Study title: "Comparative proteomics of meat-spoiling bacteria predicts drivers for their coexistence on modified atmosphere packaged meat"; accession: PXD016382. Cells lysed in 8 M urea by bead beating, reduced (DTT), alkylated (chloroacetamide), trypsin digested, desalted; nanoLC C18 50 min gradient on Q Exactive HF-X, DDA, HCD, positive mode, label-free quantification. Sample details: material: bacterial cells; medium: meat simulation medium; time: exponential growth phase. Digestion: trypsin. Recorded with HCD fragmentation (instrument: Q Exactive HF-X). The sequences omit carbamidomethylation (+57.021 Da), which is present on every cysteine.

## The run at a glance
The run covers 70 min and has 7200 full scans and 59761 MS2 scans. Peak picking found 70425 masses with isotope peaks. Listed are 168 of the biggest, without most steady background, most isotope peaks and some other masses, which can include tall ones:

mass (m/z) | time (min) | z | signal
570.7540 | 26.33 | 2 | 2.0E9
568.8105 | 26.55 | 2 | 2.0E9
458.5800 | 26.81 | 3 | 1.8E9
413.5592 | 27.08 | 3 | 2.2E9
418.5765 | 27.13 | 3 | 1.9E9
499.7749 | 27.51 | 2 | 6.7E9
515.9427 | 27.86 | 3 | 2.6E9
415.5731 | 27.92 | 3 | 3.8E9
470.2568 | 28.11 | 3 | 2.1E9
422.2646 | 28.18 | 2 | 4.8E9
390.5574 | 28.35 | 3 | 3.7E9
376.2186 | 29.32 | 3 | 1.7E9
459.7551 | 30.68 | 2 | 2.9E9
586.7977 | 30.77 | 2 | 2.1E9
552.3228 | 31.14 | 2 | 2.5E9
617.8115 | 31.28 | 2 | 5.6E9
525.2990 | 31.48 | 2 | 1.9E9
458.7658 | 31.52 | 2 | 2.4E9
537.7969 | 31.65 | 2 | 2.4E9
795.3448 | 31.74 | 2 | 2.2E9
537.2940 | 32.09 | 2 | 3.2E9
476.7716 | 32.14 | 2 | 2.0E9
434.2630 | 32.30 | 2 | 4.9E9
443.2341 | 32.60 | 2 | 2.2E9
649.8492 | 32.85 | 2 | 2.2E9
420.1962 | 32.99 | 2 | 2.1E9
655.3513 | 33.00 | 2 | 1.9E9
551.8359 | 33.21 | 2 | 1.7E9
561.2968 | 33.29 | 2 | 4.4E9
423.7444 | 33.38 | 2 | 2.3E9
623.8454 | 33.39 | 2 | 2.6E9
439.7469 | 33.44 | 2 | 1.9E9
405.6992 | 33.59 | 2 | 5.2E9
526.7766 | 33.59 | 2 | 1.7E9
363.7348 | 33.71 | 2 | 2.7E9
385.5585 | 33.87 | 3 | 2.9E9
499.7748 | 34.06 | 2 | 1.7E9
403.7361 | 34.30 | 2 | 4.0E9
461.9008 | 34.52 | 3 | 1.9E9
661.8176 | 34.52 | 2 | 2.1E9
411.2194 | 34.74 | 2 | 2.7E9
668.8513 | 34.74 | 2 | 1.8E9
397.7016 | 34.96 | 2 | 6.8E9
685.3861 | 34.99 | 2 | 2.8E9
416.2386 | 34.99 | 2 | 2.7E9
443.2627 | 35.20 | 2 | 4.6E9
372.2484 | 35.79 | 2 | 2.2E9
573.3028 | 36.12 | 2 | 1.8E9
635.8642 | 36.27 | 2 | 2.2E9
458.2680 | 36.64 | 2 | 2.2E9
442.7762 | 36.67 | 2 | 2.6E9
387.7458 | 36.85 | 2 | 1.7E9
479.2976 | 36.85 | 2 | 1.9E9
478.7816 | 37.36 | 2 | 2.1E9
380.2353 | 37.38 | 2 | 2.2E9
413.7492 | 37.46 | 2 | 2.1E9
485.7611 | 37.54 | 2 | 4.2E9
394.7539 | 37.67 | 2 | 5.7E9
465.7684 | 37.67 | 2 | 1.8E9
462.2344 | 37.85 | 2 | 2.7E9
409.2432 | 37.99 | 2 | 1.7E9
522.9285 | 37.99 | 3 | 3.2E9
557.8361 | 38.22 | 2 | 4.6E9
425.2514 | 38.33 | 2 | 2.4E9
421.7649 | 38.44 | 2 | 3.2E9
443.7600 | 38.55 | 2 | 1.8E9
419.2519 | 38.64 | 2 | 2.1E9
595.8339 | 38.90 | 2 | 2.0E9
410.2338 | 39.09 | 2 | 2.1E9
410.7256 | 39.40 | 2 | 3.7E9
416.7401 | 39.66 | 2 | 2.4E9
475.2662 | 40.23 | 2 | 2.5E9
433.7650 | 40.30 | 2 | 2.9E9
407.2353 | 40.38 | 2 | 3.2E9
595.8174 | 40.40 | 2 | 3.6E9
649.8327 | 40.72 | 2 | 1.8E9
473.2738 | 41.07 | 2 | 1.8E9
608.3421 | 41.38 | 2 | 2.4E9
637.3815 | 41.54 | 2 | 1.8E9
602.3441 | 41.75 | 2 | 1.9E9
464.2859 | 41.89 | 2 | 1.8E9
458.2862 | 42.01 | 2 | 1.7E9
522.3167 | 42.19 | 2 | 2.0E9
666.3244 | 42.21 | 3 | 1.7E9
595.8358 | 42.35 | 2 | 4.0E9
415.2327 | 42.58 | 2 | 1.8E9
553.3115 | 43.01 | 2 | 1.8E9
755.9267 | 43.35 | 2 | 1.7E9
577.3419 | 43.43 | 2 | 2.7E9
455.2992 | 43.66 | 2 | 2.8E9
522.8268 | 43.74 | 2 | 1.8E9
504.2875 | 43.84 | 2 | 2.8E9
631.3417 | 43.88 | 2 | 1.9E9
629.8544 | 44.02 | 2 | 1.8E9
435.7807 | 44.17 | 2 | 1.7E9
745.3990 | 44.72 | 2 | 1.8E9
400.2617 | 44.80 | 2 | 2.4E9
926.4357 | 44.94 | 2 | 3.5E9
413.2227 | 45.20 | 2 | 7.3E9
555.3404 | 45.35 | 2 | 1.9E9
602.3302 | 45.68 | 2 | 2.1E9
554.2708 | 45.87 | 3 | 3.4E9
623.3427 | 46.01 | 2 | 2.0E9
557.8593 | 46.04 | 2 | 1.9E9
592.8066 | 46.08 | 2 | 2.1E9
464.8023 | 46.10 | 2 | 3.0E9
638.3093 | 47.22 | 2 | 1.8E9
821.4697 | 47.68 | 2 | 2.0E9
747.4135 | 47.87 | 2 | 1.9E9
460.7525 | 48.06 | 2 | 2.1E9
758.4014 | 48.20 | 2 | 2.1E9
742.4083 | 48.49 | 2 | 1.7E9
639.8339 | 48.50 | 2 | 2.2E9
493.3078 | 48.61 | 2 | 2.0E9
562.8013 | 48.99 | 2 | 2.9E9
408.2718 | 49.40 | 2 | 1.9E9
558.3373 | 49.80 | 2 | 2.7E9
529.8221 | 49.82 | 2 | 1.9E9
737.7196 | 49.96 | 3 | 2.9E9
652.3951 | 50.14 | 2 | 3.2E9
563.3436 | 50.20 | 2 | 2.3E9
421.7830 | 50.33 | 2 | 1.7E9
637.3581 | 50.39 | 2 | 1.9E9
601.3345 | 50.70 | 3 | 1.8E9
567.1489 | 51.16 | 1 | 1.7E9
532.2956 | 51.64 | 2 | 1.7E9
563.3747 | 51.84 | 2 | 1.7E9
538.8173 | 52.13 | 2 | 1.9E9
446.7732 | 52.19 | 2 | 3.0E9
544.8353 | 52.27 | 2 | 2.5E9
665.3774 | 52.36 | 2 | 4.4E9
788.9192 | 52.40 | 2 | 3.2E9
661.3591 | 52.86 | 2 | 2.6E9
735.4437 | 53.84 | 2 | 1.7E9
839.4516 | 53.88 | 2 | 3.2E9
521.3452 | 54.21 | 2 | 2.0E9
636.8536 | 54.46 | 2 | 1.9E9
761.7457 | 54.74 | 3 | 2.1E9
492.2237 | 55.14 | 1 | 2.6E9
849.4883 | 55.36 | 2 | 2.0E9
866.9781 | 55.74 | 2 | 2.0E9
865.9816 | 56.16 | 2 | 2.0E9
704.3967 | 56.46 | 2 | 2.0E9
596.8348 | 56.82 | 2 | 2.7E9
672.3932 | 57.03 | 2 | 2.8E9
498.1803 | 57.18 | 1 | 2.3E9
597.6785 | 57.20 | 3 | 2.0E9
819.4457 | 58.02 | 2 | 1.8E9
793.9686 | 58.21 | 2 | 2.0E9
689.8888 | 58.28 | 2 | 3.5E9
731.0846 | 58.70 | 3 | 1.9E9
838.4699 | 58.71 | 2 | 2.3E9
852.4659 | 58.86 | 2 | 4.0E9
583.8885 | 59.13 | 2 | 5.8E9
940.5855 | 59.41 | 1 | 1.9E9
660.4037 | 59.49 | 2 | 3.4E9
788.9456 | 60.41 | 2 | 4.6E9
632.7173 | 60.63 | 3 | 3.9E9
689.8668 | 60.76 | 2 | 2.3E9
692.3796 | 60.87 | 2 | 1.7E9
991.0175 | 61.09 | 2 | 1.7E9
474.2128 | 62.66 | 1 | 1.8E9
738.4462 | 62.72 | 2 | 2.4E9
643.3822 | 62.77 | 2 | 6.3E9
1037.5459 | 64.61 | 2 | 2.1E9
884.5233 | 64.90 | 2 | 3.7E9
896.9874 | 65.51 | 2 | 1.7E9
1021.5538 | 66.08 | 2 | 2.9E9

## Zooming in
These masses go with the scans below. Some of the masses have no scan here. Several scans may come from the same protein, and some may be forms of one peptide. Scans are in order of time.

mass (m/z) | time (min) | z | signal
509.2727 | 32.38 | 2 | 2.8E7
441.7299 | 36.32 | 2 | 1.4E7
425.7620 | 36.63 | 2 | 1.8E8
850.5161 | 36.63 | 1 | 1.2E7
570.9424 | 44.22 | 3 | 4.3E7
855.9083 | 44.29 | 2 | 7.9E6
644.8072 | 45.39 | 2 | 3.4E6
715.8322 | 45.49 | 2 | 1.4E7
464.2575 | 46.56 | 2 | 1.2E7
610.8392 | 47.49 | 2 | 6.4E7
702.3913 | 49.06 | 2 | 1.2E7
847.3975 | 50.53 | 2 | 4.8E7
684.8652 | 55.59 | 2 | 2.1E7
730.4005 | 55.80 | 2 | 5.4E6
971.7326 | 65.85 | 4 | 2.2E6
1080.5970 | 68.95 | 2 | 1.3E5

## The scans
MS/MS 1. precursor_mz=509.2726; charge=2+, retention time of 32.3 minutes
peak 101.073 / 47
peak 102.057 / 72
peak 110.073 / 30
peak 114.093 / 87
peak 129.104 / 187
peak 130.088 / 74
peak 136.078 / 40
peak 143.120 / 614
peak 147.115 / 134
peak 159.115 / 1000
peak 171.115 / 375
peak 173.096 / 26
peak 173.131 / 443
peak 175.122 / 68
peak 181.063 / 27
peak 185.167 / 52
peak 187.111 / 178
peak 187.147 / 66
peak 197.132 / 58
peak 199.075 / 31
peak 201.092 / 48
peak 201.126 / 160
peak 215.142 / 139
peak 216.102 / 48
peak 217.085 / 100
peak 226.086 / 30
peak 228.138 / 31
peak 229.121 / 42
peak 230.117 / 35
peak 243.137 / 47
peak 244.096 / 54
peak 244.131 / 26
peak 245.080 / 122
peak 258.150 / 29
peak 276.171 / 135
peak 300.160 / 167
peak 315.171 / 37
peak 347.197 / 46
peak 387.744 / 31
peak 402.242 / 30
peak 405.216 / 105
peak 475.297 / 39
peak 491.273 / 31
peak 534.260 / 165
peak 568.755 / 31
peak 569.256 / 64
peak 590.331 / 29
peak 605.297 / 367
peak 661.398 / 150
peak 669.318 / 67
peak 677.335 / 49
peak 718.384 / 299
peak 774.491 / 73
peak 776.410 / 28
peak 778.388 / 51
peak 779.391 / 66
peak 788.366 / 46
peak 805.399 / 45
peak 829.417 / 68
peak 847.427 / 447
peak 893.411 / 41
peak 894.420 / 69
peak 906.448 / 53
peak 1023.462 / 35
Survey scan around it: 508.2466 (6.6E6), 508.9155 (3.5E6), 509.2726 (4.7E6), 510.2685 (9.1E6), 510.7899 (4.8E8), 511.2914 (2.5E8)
Best hit: AVELAEETR (99%)
Protein: cysteine desulfurase (CNY62_09945, A0A1D2JWW4)
Fragment ions: y1 (175.122), y2 (276.171), y3 (405.216), y4 (534.260), y5 (605.297), y6 (718.384), y7 (847.427), b2 (171.115), b3 (300.160), y7-H2O (829.417), a2 (143.120), immonium E (102.057)

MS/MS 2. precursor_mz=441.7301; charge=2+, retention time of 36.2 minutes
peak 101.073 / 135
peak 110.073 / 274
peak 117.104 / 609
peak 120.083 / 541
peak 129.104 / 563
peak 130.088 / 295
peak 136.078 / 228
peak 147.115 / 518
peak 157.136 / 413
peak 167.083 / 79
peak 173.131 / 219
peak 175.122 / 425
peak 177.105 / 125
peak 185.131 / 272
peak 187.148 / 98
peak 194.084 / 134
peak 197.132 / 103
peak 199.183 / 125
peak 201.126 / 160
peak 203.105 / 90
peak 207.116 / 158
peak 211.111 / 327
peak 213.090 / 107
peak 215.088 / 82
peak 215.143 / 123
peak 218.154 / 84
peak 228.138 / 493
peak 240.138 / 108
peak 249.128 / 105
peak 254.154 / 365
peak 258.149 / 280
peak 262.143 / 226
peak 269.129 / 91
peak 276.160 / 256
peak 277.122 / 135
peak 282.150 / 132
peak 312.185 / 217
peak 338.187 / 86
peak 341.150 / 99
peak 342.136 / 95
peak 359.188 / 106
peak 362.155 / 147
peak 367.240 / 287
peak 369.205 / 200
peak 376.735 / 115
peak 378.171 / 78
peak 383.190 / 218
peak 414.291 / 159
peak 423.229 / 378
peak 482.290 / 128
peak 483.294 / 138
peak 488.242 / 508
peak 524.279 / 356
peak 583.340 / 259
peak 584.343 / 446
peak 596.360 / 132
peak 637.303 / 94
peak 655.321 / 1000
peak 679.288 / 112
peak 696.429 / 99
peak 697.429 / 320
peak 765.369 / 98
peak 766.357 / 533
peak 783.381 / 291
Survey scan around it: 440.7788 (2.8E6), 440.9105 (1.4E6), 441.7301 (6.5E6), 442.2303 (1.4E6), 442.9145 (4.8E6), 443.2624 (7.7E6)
Best hit: VQMTFEK (99%)
Protein: NUDIX domain-containing protein (CNY62_11455, A0A1D2KHC3)
Fragment ions: y1 (147.115), y2 (276.160), y3 (423.229), y4 (524.279), y5 (655.321), y6 (783.381), b2 (228.138), y1-H2O (129.104), y1-NH3 (130.088), y2-H2O (258.149), y6-H2O (765.369), y6-NH3 (766.357), y6-H2O++ (383.190), b2-NH3 (211.111), internal-TFE (378.171), immonium Q (101.073), immonium F (120.083)
Probable second peptide in the scan: ALITIGHR, 2+, precursor 440.78. Ions: y1 (175.122), b2 (185.131), y2 (312.185), y3 (369.205), y4 (482.290), y5 (583.340), y6 (696.429)

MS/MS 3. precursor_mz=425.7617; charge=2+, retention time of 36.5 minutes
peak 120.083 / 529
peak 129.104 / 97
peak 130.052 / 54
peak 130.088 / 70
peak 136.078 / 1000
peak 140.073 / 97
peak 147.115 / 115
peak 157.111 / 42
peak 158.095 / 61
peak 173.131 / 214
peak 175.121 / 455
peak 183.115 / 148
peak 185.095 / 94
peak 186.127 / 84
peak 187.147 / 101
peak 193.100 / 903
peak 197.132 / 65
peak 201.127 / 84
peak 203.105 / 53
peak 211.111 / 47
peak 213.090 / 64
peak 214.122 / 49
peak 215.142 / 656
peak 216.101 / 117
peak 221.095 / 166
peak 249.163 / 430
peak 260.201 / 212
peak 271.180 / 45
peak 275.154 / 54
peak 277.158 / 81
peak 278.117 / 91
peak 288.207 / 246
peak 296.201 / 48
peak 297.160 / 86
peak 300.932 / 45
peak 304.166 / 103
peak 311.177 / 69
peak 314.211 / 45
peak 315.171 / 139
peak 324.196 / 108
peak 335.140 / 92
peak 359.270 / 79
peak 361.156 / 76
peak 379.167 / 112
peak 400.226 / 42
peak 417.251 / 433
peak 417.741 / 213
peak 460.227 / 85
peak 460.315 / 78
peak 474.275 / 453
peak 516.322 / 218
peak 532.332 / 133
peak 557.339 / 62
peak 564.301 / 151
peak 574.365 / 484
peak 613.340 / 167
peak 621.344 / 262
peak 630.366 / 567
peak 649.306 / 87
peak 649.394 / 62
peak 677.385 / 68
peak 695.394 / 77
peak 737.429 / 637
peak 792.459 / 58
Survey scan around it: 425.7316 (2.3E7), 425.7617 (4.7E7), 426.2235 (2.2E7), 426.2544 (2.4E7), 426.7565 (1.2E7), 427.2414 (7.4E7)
Best hit: IYNTVLK (99%)
Protein: Aminopeptidase P family protein (ykvY, A0A1D2LE84)
Fragment ions: y1 (147.115), y2 (260.201), y3 (359.270), y4 (460.315), y5 (574.365), y6 (737.429), b2 (277.158), y1-H2O (129.104), y1-NH3 (130.088), y5-NH3 (557.339), a2 (249.163), precursor-NH3++ (417.251), internal-TVL-H2O (296.201), internal-NTV-H2O (297.160), internal-TVL (314.211), internal-NTV (315.171), internal-YNT-H2O (361.156), internal-YNT (379.167), immonium Y (136.078)

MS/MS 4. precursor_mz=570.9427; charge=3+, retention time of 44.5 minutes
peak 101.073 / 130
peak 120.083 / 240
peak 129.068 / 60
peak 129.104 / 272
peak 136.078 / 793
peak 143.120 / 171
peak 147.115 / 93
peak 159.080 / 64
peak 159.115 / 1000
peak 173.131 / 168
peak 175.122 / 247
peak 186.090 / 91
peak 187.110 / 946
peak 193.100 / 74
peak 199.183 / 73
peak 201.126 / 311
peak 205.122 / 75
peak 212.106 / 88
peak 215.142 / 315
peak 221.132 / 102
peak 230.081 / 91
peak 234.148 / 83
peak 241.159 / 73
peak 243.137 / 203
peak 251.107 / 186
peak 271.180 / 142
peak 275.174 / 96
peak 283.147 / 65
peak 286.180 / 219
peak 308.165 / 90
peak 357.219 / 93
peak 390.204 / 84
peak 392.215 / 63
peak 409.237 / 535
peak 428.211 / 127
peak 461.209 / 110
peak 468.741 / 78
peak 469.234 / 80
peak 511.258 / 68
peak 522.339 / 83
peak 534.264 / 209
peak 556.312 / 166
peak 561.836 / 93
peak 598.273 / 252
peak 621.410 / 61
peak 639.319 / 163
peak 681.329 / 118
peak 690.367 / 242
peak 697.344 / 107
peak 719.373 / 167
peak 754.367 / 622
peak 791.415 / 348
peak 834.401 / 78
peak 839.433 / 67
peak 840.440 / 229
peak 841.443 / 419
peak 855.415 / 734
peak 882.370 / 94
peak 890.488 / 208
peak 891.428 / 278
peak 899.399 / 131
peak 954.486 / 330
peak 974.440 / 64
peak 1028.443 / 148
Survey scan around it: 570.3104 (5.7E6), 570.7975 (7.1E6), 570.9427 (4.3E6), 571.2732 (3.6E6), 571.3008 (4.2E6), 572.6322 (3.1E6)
Best hit: QTIADAGYGDYFPHR (90%)
Protein: Aminopeptidase P family protein (ykvY, A0A1D2LE84)
Fragment ions: y1 (175.122), y3 (409.237), y3++ (205.122), y4 (556.312), y5 (719.373), y6 (834.401), y7 (891.428), b2-H2O (212.106), b5-H2O (511.258), b7-H2O (639.319), b10-H2O (974.440), a1 (101.073), immonium F (120.083), immonium Y (136.078)
Probable second peptide in the scan: SVVTGVEM[Oxidation]FR, 2+, precursor 570.80. Ions: b2 (187.110), b3 (286.180), y4 (598.273), y5 (697.344), y6 (754.367), y7 (855.415), y8 (954.486)

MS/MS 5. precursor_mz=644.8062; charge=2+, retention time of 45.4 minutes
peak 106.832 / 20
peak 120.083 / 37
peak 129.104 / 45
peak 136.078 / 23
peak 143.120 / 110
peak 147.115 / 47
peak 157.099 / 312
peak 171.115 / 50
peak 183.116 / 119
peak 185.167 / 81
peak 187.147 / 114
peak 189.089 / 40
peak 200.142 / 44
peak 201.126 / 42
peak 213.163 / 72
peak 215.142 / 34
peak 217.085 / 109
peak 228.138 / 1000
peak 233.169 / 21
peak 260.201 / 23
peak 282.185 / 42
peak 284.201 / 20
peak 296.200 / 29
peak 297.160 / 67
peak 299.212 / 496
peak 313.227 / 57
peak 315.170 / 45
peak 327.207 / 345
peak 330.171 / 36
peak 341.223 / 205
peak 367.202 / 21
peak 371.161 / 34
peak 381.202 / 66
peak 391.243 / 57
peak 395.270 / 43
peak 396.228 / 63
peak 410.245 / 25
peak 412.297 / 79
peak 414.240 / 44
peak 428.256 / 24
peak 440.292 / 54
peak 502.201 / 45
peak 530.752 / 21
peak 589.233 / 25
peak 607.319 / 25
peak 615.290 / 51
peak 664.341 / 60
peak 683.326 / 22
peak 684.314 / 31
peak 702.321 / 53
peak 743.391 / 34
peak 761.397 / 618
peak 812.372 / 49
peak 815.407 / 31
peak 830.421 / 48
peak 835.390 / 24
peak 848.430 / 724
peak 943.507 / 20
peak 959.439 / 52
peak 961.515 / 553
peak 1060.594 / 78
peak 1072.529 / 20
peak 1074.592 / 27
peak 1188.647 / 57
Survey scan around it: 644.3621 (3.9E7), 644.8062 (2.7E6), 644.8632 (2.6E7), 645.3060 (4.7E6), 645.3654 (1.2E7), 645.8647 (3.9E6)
Best hit: SELFEANMYGK (90%)
Protein: Predicted transcriptional regulator (BTBSAS_20280, A0A1D2KE12)
Fragment ions: y1 (147.115), y3 (367.202), y6 (683.326), y7 (812.372), y8 (959.439), y9 (1072.529), b2 (217.085), b3 (330.171), y1-H2O (129.104), a2 (189.089), immonium F (120.083), immonium Y (136.078)

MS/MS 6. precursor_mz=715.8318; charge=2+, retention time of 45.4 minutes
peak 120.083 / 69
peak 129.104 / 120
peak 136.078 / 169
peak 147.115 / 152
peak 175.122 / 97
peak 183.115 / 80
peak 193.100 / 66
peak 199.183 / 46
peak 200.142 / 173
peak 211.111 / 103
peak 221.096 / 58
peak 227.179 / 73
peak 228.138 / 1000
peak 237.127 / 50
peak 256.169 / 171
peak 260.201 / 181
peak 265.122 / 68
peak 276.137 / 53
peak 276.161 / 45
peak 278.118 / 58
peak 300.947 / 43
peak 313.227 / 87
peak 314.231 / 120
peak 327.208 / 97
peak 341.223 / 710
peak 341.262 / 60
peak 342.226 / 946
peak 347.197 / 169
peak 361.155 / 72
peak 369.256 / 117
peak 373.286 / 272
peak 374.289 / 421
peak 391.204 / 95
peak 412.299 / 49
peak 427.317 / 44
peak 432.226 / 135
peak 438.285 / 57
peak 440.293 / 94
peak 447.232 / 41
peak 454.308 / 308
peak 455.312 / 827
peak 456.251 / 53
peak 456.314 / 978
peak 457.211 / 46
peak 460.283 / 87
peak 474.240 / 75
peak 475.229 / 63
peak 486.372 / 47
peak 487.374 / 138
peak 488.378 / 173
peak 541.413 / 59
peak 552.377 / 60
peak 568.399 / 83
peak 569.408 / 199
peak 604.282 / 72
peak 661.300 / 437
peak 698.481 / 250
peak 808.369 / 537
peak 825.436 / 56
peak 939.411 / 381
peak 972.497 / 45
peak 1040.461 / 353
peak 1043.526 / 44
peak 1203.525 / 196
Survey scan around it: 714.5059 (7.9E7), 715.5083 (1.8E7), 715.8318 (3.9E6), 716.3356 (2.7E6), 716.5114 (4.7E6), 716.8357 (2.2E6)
Best hit: LNYTMFGGDQER (99%)
Protein: cysteine desulfurase (CNY62_09945, A0A1D2JWW4)
Fragment ions: y1 (175.122), y3 (432.226), y5 (604.282), y6 (661.300), y7 (808.369), y8 (939.411), y9 (1040.461), y10 (1203.525), b2 (228.138), b3 (391.204), b2-NH3 (211.111), b4-H2O (474.240), b4-NH3 (475.229), a2 (200.142), immonium F (120.083), immonium Y (136.078)

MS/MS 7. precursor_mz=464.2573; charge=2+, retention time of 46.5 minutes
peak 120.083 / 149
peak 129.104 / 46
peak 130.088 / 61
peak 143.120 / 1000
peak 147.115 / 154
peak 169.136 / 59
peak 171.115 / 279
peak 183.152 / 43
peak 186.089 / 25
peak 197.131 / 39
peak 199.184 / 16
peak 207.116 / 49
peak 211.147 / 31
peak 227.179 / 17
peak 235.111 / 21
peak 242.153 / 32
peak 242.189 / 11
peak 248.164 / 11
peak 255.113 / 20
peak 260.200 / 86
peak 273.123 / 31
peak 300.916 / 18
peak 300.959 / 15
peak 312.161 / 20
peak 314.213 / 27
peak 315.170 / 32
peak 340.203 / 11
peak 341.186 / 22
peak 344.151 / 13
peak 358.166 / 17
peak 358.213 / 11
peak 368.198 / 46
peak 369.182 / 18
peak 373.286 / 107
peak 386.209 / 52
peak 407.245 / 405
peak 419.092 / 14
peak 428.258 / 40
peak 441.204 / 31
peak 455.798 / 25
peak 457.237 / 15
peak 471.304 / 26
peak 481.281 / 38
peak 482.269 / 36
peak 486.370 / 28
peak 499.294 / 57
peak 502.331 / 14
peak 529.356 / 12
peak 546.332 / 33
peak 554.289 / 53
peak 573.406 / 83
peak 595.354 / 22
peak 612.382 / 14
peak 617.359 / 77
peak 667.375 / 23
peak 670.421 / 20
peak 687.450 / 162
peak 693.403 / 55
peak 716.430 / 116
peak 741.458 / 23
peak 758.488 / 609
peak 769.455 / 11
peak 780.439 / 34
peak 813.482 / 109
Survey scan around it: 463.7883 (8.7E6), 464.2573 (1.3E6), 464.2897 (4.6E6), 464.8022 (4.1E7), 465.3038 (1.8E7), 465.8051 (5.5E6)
Best hit: FSFGAGLTK (90%)
Protein: cysteine desulfurase (CNY62_09945, A0A1D2JWW4)
Fragment ions: y1 (147.115), y2 (248.164), y6 (546.332), y7 (693.403), y8 (780.439), b2 (235.111), y1-H2O (129.104), y1-NH3 (130.088), y5-H2O (471.304), a2 (207.116), immonium F (120.083)
Probable second peptide in the scan: LPVDEIIK, 2+, precursor 463.79. Ions: b2 (211.147), y2 (260.200), y3 (373.286), y4 (502.331), b5 (554.289), y5 (617.359), b6 (667.375), y6 (716.430), y7 (813.482)

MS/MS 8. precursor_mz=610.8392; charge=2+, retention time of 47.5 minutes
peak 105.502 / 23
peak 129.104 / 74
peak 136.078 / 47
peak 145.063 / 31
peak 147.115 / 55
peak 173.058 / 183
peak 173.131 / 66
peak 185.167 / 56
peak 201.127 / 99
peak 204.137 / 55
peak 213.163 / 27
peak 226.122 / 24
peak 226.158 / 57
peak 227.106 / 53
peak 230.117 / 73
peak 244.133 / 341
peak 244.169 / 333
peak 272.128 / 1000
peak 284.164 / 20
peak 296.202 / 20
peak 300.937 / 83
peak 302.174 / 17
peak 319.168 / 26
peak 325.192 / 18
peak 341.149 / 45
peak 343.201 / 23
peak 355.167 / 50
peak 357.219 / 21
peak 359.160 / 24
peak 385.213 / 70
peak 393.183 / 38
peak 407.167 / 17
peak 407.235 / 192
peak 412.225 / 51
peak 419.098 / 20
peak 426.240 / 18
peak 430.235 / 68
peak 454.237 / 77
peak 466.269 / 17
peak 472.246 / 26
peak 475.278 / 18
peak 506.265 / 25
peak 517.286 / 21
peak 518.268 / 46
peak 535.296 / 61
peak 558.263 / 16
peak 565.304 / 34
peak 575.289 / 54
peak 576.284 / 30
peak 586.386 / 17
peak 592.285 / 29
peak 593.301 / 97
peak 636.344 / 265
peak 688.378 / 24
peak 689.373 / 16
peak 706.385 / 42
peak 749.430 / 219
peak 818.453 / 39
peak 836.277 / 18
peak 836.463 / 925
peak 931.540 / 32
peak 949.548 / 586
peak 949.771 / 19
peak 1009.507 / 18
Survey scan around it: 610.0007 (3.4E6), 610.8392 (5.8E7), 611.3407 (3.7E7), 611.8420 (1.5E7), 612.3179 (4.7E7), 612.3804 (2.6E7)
Best hit: DGVISLTQYPK (99%)
Protein: Aminopeptidase P family protein (ykvY, A0A1D2LE84)
Fragment ions: y1 (147.115), y2 (244.169), y3 (407.235), y4 (535.296), y5 (636.344), y6 (749.430), y7 (836.463), y8 (949.548), y8++ (475.278), b2 (173.058), b3 (272.128), b4 (385.213), b5 (472.246), y1-H2O (129.104), y2-H2O (226.158), y4-H2O (517.286), y4-NH3 (518.268), y7-H2O (818.453), y8-H2O (931.540), y8-H2O++ (466.269), b5-H2O (454.237), a2 (145.063), a3 (244.133), a4 (357.219), internal-IS-CO (173.131), internal-VI-CO (185.167), internal-IS (201.127), internal-VI (213.163), internal-TQ (230.117), internal-SLT-H2O (284.164), internal-SLT (302.174), internal-LTQ-H2O (325.192), internal-LTQ (343.201), internal-TQY (393.183), internal-SLTQ (430.235), internal-LTQY (506.265), immonium Y (136.078)

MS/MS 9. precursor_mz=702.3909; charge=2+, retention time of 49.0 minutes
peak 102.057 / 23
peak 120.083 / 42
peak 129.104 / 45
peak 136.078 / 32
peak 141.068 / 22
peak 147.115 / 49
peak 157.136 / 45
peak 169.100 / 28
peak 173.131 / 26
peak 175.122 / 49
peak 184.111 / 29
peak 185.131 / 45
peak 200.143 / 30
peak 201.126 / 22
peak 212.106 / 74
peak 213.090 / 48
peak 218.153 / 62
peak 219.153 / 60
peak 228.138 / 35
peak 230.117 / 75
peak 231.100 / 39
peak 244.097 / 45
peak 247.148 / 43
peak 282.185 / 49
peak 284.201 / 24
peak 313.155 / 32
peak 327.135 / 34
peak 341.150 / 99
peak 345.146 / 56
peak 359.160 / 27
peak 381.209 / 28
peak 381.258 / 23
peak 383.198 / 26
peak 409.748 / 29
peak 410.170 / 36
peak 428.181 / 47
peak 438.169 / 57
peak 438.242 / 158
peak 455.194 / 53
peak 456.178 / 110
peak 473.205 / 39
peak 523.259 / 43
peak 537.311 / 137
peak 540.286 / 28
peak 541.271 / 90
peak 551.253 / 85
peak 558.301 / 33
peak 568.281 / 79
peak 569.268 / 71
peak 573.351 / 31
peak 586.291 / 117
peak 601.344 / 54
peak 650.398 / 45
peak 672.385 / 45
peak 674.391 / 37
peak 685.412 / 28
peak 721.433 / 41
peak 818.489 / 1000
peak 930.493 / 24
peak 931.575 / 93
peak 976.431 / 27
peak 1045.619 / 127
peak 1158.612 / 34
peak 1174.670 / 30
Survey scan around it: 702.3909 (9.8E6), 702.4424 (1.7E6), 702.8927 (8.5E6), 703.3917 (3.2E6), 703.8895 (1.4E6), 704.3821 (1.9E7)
Best hit: AGTENLPAIVGYAK (99%)
Protein: cysteine desulfurase (CNY62_09945, A0A1D2JWW4)
Fragment ions: y1 (147.115), y2 (218.153), y4 (438.242), y5 (537.311), y6 (650.398), y7 (721.433), y8 (818.489), y8++ (409.748), y9 (931.575), y10 (1045.619), y11 (1174.670), b3 (230.117), b4 (359.160), b5 (473.205), b6 (586.291), y1-H2O (129.104), y2-H2O (200.143), y2-NH3 (201.126), b3-H2O (212.106), b4-H2O (341.150), b5-H2O (455.194), b5-NH3 (456.178), b6-H2O (568.281), b6-NH3 (569.268), internal-AI-CO (157.136), internal-PA (169.100), internal-AI (185.131), internal-TE-H2O (213.090), internal-NL (228.138), internal-TE (231.100), internal-EN (244.097), internal-LPA (282.185), internal-AIV (284.201), internal-TEN-H2O (327.135), internal-TEN (345.146), internal-PAIV (381.258), internal-PAIVGY (601.344), immonium E (102.057), immonium Y (136.078)

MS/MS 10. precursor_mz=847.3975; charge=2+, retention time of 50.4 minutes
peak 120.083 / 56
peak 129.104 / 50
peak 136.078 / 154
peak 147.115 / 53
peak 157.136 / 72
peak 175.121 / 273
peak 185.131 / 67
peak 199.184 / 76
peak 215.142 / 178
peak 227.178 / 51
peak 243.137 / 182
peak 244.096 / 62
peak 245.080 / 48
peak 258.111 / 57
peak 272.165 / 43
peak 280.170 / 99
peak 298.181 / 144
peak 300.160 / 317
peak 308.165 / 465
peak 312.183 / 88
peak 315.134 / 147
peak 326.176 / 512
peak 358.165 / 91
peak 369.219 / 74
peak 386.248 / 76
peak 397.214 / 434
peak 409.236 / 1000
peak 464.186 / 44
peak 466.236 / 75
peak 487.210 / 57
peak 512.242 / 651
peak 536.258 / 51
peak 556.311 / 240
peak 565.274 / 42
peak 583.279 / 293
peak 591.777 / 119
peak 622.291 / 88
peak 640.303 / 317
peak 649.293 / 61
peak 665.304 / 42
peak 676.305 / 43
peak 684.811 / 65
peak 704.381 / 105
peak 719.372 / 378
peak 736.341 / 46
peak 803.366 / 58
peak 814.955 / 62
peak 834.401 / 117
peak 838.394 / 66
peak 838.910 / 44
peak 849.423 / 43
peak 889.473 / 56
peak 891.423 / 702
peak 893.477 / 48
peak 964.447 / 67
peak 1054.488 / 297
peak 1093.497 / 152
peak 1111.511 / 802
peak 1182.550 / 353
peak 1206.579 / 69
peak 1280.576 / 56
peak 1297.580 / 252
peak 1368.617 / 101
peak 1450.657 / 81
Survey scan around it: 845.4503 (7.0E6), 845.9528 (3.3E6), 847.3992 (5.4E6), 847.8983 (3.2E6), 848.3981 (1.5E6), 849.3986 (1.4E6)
Relative to scan 4, this peptide measures about 17.03 Da lighter. The peaks in common include scan 4's y1, y3, y4, y5, y6 and y7.
Best hit: [Gln->pyro-Glu]-QTIADAGYGDYFPHR (99%)
Protein: Aminopeptidase P family protein (ykvY, A0A1D2LE84)
Fragment ions: y1 (175.121), y2 (312.183), y3 (409.236), y4 (556.311), y5 (719.372), y6 (834.401), y7 (891.423), y8 (1054.488), y9 (1111.511), y10 (1182.550), y10++ (591.777), y11 (1297.580), y11++ (649.293), y12 (1368.617), y12++ (684.811), b3 (326.176), b4 (397.214), b5 (512.242), b6 (583.279), b7 (640.303), b8 (803.366), y9-H2O (1093.497), b3-H2O (308.165), b6-H2O (565.274), b7-H2O (622.291), a3 (298.181), a4 (369.219), precursor-H2O++ (838.394), internal-IA-CO (157.136), internal-IA (185.131), internal-TI (215.142), internal-DAG (244.096), internal-ADA (258.111), internal-IAD (300.160), internal-ADAG (315.134), immonium F (120.083), immonium Y (136.078)

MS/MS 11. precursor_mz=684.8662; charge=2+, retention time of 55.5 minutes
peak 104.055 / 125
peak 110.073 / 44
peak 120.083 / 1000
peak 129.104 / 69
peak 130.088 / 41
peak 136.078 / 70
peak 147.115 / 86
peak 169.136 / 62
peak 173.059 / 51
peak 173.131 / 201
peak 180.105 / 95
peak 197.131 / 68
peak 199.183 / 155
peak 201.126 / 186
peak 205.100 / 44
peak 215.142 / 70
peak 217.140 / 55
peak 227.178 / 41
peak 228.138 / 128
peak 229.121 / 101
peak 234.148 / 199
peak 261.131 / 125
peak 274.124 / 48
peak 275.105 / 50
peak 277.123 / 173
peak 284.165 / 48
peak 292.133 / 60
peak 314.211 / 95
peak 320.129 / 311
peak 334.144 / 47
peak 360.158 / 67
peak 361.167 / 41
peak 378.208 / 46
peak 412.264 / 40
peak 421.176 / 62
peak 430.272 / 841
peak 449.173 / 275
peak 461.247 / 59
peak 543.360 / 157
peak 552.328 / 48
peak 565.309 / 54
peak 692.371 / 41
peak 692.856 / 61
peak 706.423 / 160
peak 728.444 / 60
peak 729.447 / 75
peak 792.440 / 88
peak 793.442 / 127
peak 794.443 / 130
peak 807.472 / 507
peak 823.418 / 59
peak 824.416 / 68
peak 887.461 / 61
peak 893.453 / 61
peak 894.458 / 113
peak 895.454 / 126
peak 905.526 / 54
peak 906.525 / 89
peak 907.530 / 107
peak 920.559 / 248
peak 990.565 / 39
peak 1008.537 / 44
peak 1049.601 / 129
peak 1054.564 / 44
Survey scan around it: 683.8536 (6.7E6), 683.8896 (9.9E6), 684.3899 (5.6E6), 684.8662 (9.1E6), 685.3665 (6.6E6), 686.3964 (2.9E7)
Best hit: DGFEITYLPVSK (99%)
Protein: cysteine desulfurase (CNY62_09945, A0A1D2JWW4)
Fragment ions: y1 (147.115), y2 (234.148), y4 (430.272), y5 (543.360), y6 (706.423), y7 (807.472), y8 (920.559), y9 (1049.601), b2 (173.059), b3 (320.129), b4 (449.173), y1-H2O (129.104), y1-NH3 (130.088), y4-H2O (412.264), a3 (292.133), a4 (421.176), internal-PV-CO (169.136), internal-PV (197.131), internal-GF (205.100), internal-IT (215.142), internal-FE (277.123), internal-PVS (284.165), internal-GFE (334.144), internal-ITY (378.208), immonium F (120.083), immonium Y (136.078)
Probable second peptide in the scan: SILM[Oxidation]LGGIGTM[Oxidation]LK, 2+, precursor 683.39. Ions: b2 (201.126), b3 (314.211), b4 (461.247), y5 (565.309), y8 (792.440), y9 (905.526)

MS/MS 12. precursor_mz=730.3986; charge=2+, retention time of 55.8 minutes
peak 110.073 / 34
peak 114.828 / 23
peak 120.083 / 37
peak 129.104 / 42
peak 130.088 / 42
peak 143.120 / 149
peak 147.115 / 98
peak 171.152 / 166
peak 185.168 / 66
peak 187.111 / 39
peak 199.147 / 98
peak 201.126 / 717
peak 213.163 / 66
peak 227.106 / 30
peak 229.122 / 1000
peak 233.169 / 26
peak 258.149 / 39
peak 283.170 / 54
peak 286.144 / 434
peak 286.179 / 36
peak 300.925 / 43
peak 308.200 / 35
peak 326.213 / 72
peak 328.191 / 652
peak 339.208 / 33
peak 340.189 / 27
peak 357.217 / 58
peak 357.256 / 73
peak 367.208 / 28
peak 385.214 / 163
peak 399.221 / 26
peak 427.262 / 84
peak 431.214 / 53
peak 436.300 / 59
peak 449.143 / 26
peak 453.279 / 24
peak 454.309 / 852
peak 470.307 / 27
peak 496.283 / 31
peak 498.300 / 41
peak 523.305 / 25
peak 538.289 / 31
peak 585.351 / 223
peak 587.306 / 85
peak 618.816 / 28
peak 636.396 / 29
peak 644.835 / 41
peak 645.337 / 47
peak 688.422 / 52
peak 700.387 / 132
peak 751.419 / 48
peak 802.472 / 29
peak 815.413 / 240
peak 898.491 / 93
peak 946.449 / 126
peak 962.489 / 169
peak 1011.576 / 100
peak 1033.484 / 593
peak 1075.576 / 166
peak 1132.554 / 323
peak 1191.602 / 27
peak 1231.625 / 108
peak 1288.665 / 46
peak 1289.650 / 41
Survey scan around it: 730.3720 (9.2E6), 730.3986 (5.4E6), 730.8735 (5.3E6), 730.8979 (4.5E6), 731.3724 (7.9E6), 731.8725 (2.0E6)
Best hit: GDLVLFDLGVM[Oxidation]HK (98%)
Protein: Aminopeptidase P family protein (ykvY, A0A1D2LE84)
Fragment ions: y1 (147.115), y3 (431.214), y5 (587.306), y6 (700.387), y7 (815.413), y8 (962.489), y9 (1075.576), y9++ (538.289), b3 (286.144), b4 (385.214), b5 (498.300), y1-H2O (129.104), y1-NH3 (130.088), y5-CH4SO (523.305), y6-CH4SO (636.396), y7-CH4SO (751.419), y8-CH4SO (898.491), y9-CH4SO (1011.576), a3 (258.149), a4 (357.217), a5 (470.307), immonium H (110.073), immonium F (120.083)
Probable second peptide in the scan: DIVVSMDDMPPLK, 2+, precursor 730.37. Ions: b2 (229.122), b3 (328.191), y3 (357.256), b4 (427.262), y4 (454.309), y5 (585.351), b6 (645.337), y8 (946.449), y9 (1033.484), y10 (1132.554), y11 (1231.625)

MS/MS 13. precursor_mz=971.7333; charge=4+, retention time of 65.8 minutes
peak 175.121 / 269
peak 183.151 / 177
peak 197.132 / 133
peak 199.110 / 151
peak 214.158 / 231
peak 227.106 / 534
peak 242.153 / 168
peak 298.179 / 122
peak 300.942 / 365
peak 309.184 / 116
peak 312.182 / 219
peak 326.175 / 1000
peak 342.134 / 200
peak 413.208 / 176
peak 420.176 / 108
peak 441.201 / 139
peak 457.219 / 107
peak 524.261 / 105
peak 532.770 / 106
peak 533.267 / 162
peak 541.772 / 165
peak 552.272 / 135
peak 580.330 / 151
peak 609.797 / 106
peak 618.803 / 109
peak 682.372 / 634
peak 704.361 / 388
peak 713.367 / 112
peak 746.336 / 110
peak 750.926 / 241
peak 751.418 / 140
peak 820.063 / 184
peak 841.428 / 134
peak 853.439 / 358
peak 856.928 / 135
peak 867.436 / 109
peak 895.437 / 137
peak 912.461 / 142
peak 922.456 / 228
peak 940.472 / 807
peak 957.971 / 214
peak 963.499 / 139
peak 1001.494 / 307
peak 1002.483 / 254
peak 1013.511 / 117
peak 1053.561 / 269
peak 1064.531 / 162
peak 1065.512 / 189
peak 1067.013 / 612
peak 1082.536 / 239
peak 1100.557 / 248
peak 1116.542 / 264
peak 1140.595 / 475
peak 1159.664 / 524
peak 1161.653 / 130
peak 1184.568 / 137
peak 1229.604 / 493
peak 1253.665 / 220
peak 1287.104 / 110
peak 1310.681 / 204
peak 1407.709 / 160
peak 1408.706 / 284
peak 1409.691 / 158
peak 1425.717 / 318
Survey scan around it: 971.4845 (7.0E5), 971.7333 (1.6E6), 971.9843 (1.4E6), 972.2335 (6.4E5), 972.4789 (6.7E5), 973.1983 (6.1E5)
Best hit: QLYIDHAATSPIDPEVMSAMVDNMLSISGNPSSVHR picked at isotope +1 (99%)
Protein: cysteine desulfurase (CNY62_09945, A0A1D2JWW4)
Fragment ions: y1 (175.121), y2 (312.182), y6 (682.372), y8 (853.439), y9 (940.472), y10 (1053.561), y11 (1140.595), y12 (1253.665), y16++ (856.928), y17++ (922.456), y18++ (957.971), y19++ (1001.494), y20++ (1067.013), y21++ (1116.542), y23++ (1229.604), y23+++ (820.063), y24++ (1287.104), b2 (242.153), b7 (841.428), b8 (912.461), b9 (1013.511), b10 (1100.557), b12 (1310.681), b13 (1425.717), b13++ (713.367), b8-NH3 (895.437), b10-H2O (1082.536), b10-H2O++ (541.772), b13-H2O (1407.709), b13-NH3 (1408.706), b13-H2O++ (704.361), b16-NH3++ (867.436), b22-NH3++ (1184.568), a2 (214.158), internal-PE-CO (199.110), internal-PE (227.106), internal-SPI (298.179), internal-PID (326.175), internal-DPE (342.134), internal-SPID (413.208), internal-DPEV (441.201), internal-PEVM (457.219), internal-PIDPE (552.272)

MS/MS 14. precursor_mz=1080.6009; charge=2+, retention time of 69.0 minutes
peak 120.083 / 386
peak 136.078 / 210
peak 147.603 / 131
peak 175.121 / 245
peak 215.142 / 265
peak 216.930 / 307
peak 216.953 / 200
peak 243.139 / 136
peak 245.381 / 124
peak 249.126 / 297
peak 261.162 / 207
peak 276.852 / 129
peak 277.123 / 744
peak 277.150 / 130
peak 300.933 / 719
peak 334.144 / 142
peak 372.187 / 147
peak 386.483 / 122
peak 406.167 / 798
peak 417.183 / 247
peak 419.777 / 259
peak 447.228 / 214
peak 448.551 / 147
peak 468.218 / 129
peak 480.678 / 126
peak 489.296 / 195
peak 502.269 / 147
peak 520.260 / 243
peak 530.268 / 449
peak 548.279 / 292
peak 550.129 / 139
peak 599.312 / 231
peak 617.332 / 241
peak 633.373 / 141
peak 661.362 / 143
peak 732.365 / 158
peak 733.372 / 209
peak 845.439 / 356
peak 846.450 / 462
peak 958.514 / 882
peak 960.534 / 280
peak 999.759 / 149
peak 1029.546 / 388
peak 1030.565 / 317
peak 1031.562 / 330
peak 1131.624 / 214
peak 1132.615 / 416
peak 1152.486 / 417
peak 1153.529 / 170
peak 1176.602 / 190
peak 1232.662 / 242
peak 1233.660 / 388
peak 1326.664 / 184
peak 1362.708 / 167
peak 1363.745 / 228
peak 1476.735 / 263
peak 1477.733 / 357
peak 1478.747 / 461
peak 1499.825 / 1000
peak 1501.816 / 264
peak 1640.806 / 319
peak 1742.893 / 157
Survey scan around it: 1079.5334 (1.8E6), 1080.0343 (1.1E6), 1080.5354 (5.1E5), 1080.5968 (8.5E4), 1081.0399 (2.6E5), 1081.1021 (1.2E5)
Best hit: IFADTIPLLFAPSLDVNDAK (90%)
Protein: Aminopeptidase P family protein (ykvY, A0A1D2LE84)
Fragment ions: y11 (1176.602), y14 (1499.825), b2 (261.162), b4 (447.228), b5 (548.279), b6 (661.362), b5-H2O (530.268), immonium F (120.083)

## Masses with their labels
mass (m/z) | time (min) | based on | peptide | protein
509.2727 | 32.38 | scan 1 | AVELAEETR | cysteine desulfurase (A0A1D2JWW4)
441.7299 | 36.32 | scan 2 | VQMTFEK | NUDIX domain-containing protein (A0A1D2KHC3)
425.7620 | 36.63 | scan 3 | IYNTVLK | ykvY
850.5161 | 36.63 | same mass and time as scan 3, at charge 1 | IYNTVLK | ykvY
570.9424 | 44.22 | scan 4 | QTIADAGYGDYFPHR | ykvY
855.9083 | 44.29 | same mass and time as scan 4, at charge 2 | QTIADAGYGDYFPHR | ykvY
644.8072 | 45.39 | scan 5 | SELFEANMYGK | Predicted transcriptional regulator (A0A1D2KE12)
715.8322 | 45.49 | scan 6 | LNYTMFGGDQER | cysteine desulfurase (A0A1D2JWW4)
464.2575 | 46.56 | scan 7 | FSFGAGLTK | cysteine desulfurase (A0A1D2JWW4)
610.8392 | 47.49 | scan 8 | DGVISLTQYPK | ykvY
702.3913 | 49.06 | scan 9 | AGTENLPAIVGYAK | cysteine desulfurase (A0A1D2JWW4)
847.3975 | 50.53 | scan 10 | [Gln->pyro-Glu]-QTIADAGYGDYFPHR | ykvY
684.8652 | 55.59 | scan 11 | DGFEITYLPVSK | cysteine desulfurase (A0A1D2JWW4)
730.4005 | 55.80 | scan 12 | GDLVLFDLGVM[Oxidation]HK | ykvY
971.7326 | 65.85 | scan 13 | QLYIDHAATSPIDPEVMSAMVDNMLSISGNPSSVHR picked at isotope +1 | cysteine desulfurase (A0A1D2JWW4)
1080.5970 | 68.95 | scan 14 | IFADTIPLLFAPSLDVNDAK | ykvY

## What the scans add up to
- Scans 1, 6, 7, 9, 11 and 13: 6 peptides of cysteine desulfurase (CNY62_09945, A0A1D2JWW4). These scans cover residues 3-38, 113-124, 220-231, 235-257 and 353-361 of its 380 residues.
- Scans 3, 4, 8, 10, 12 and 14: 5 peptides of Aminopeptidase P family protein (ykvY, A0A1D2LE84). These scans cover residues 47-66, 217-229, 251-257, 281-295 and 349-359 of its 365 residues.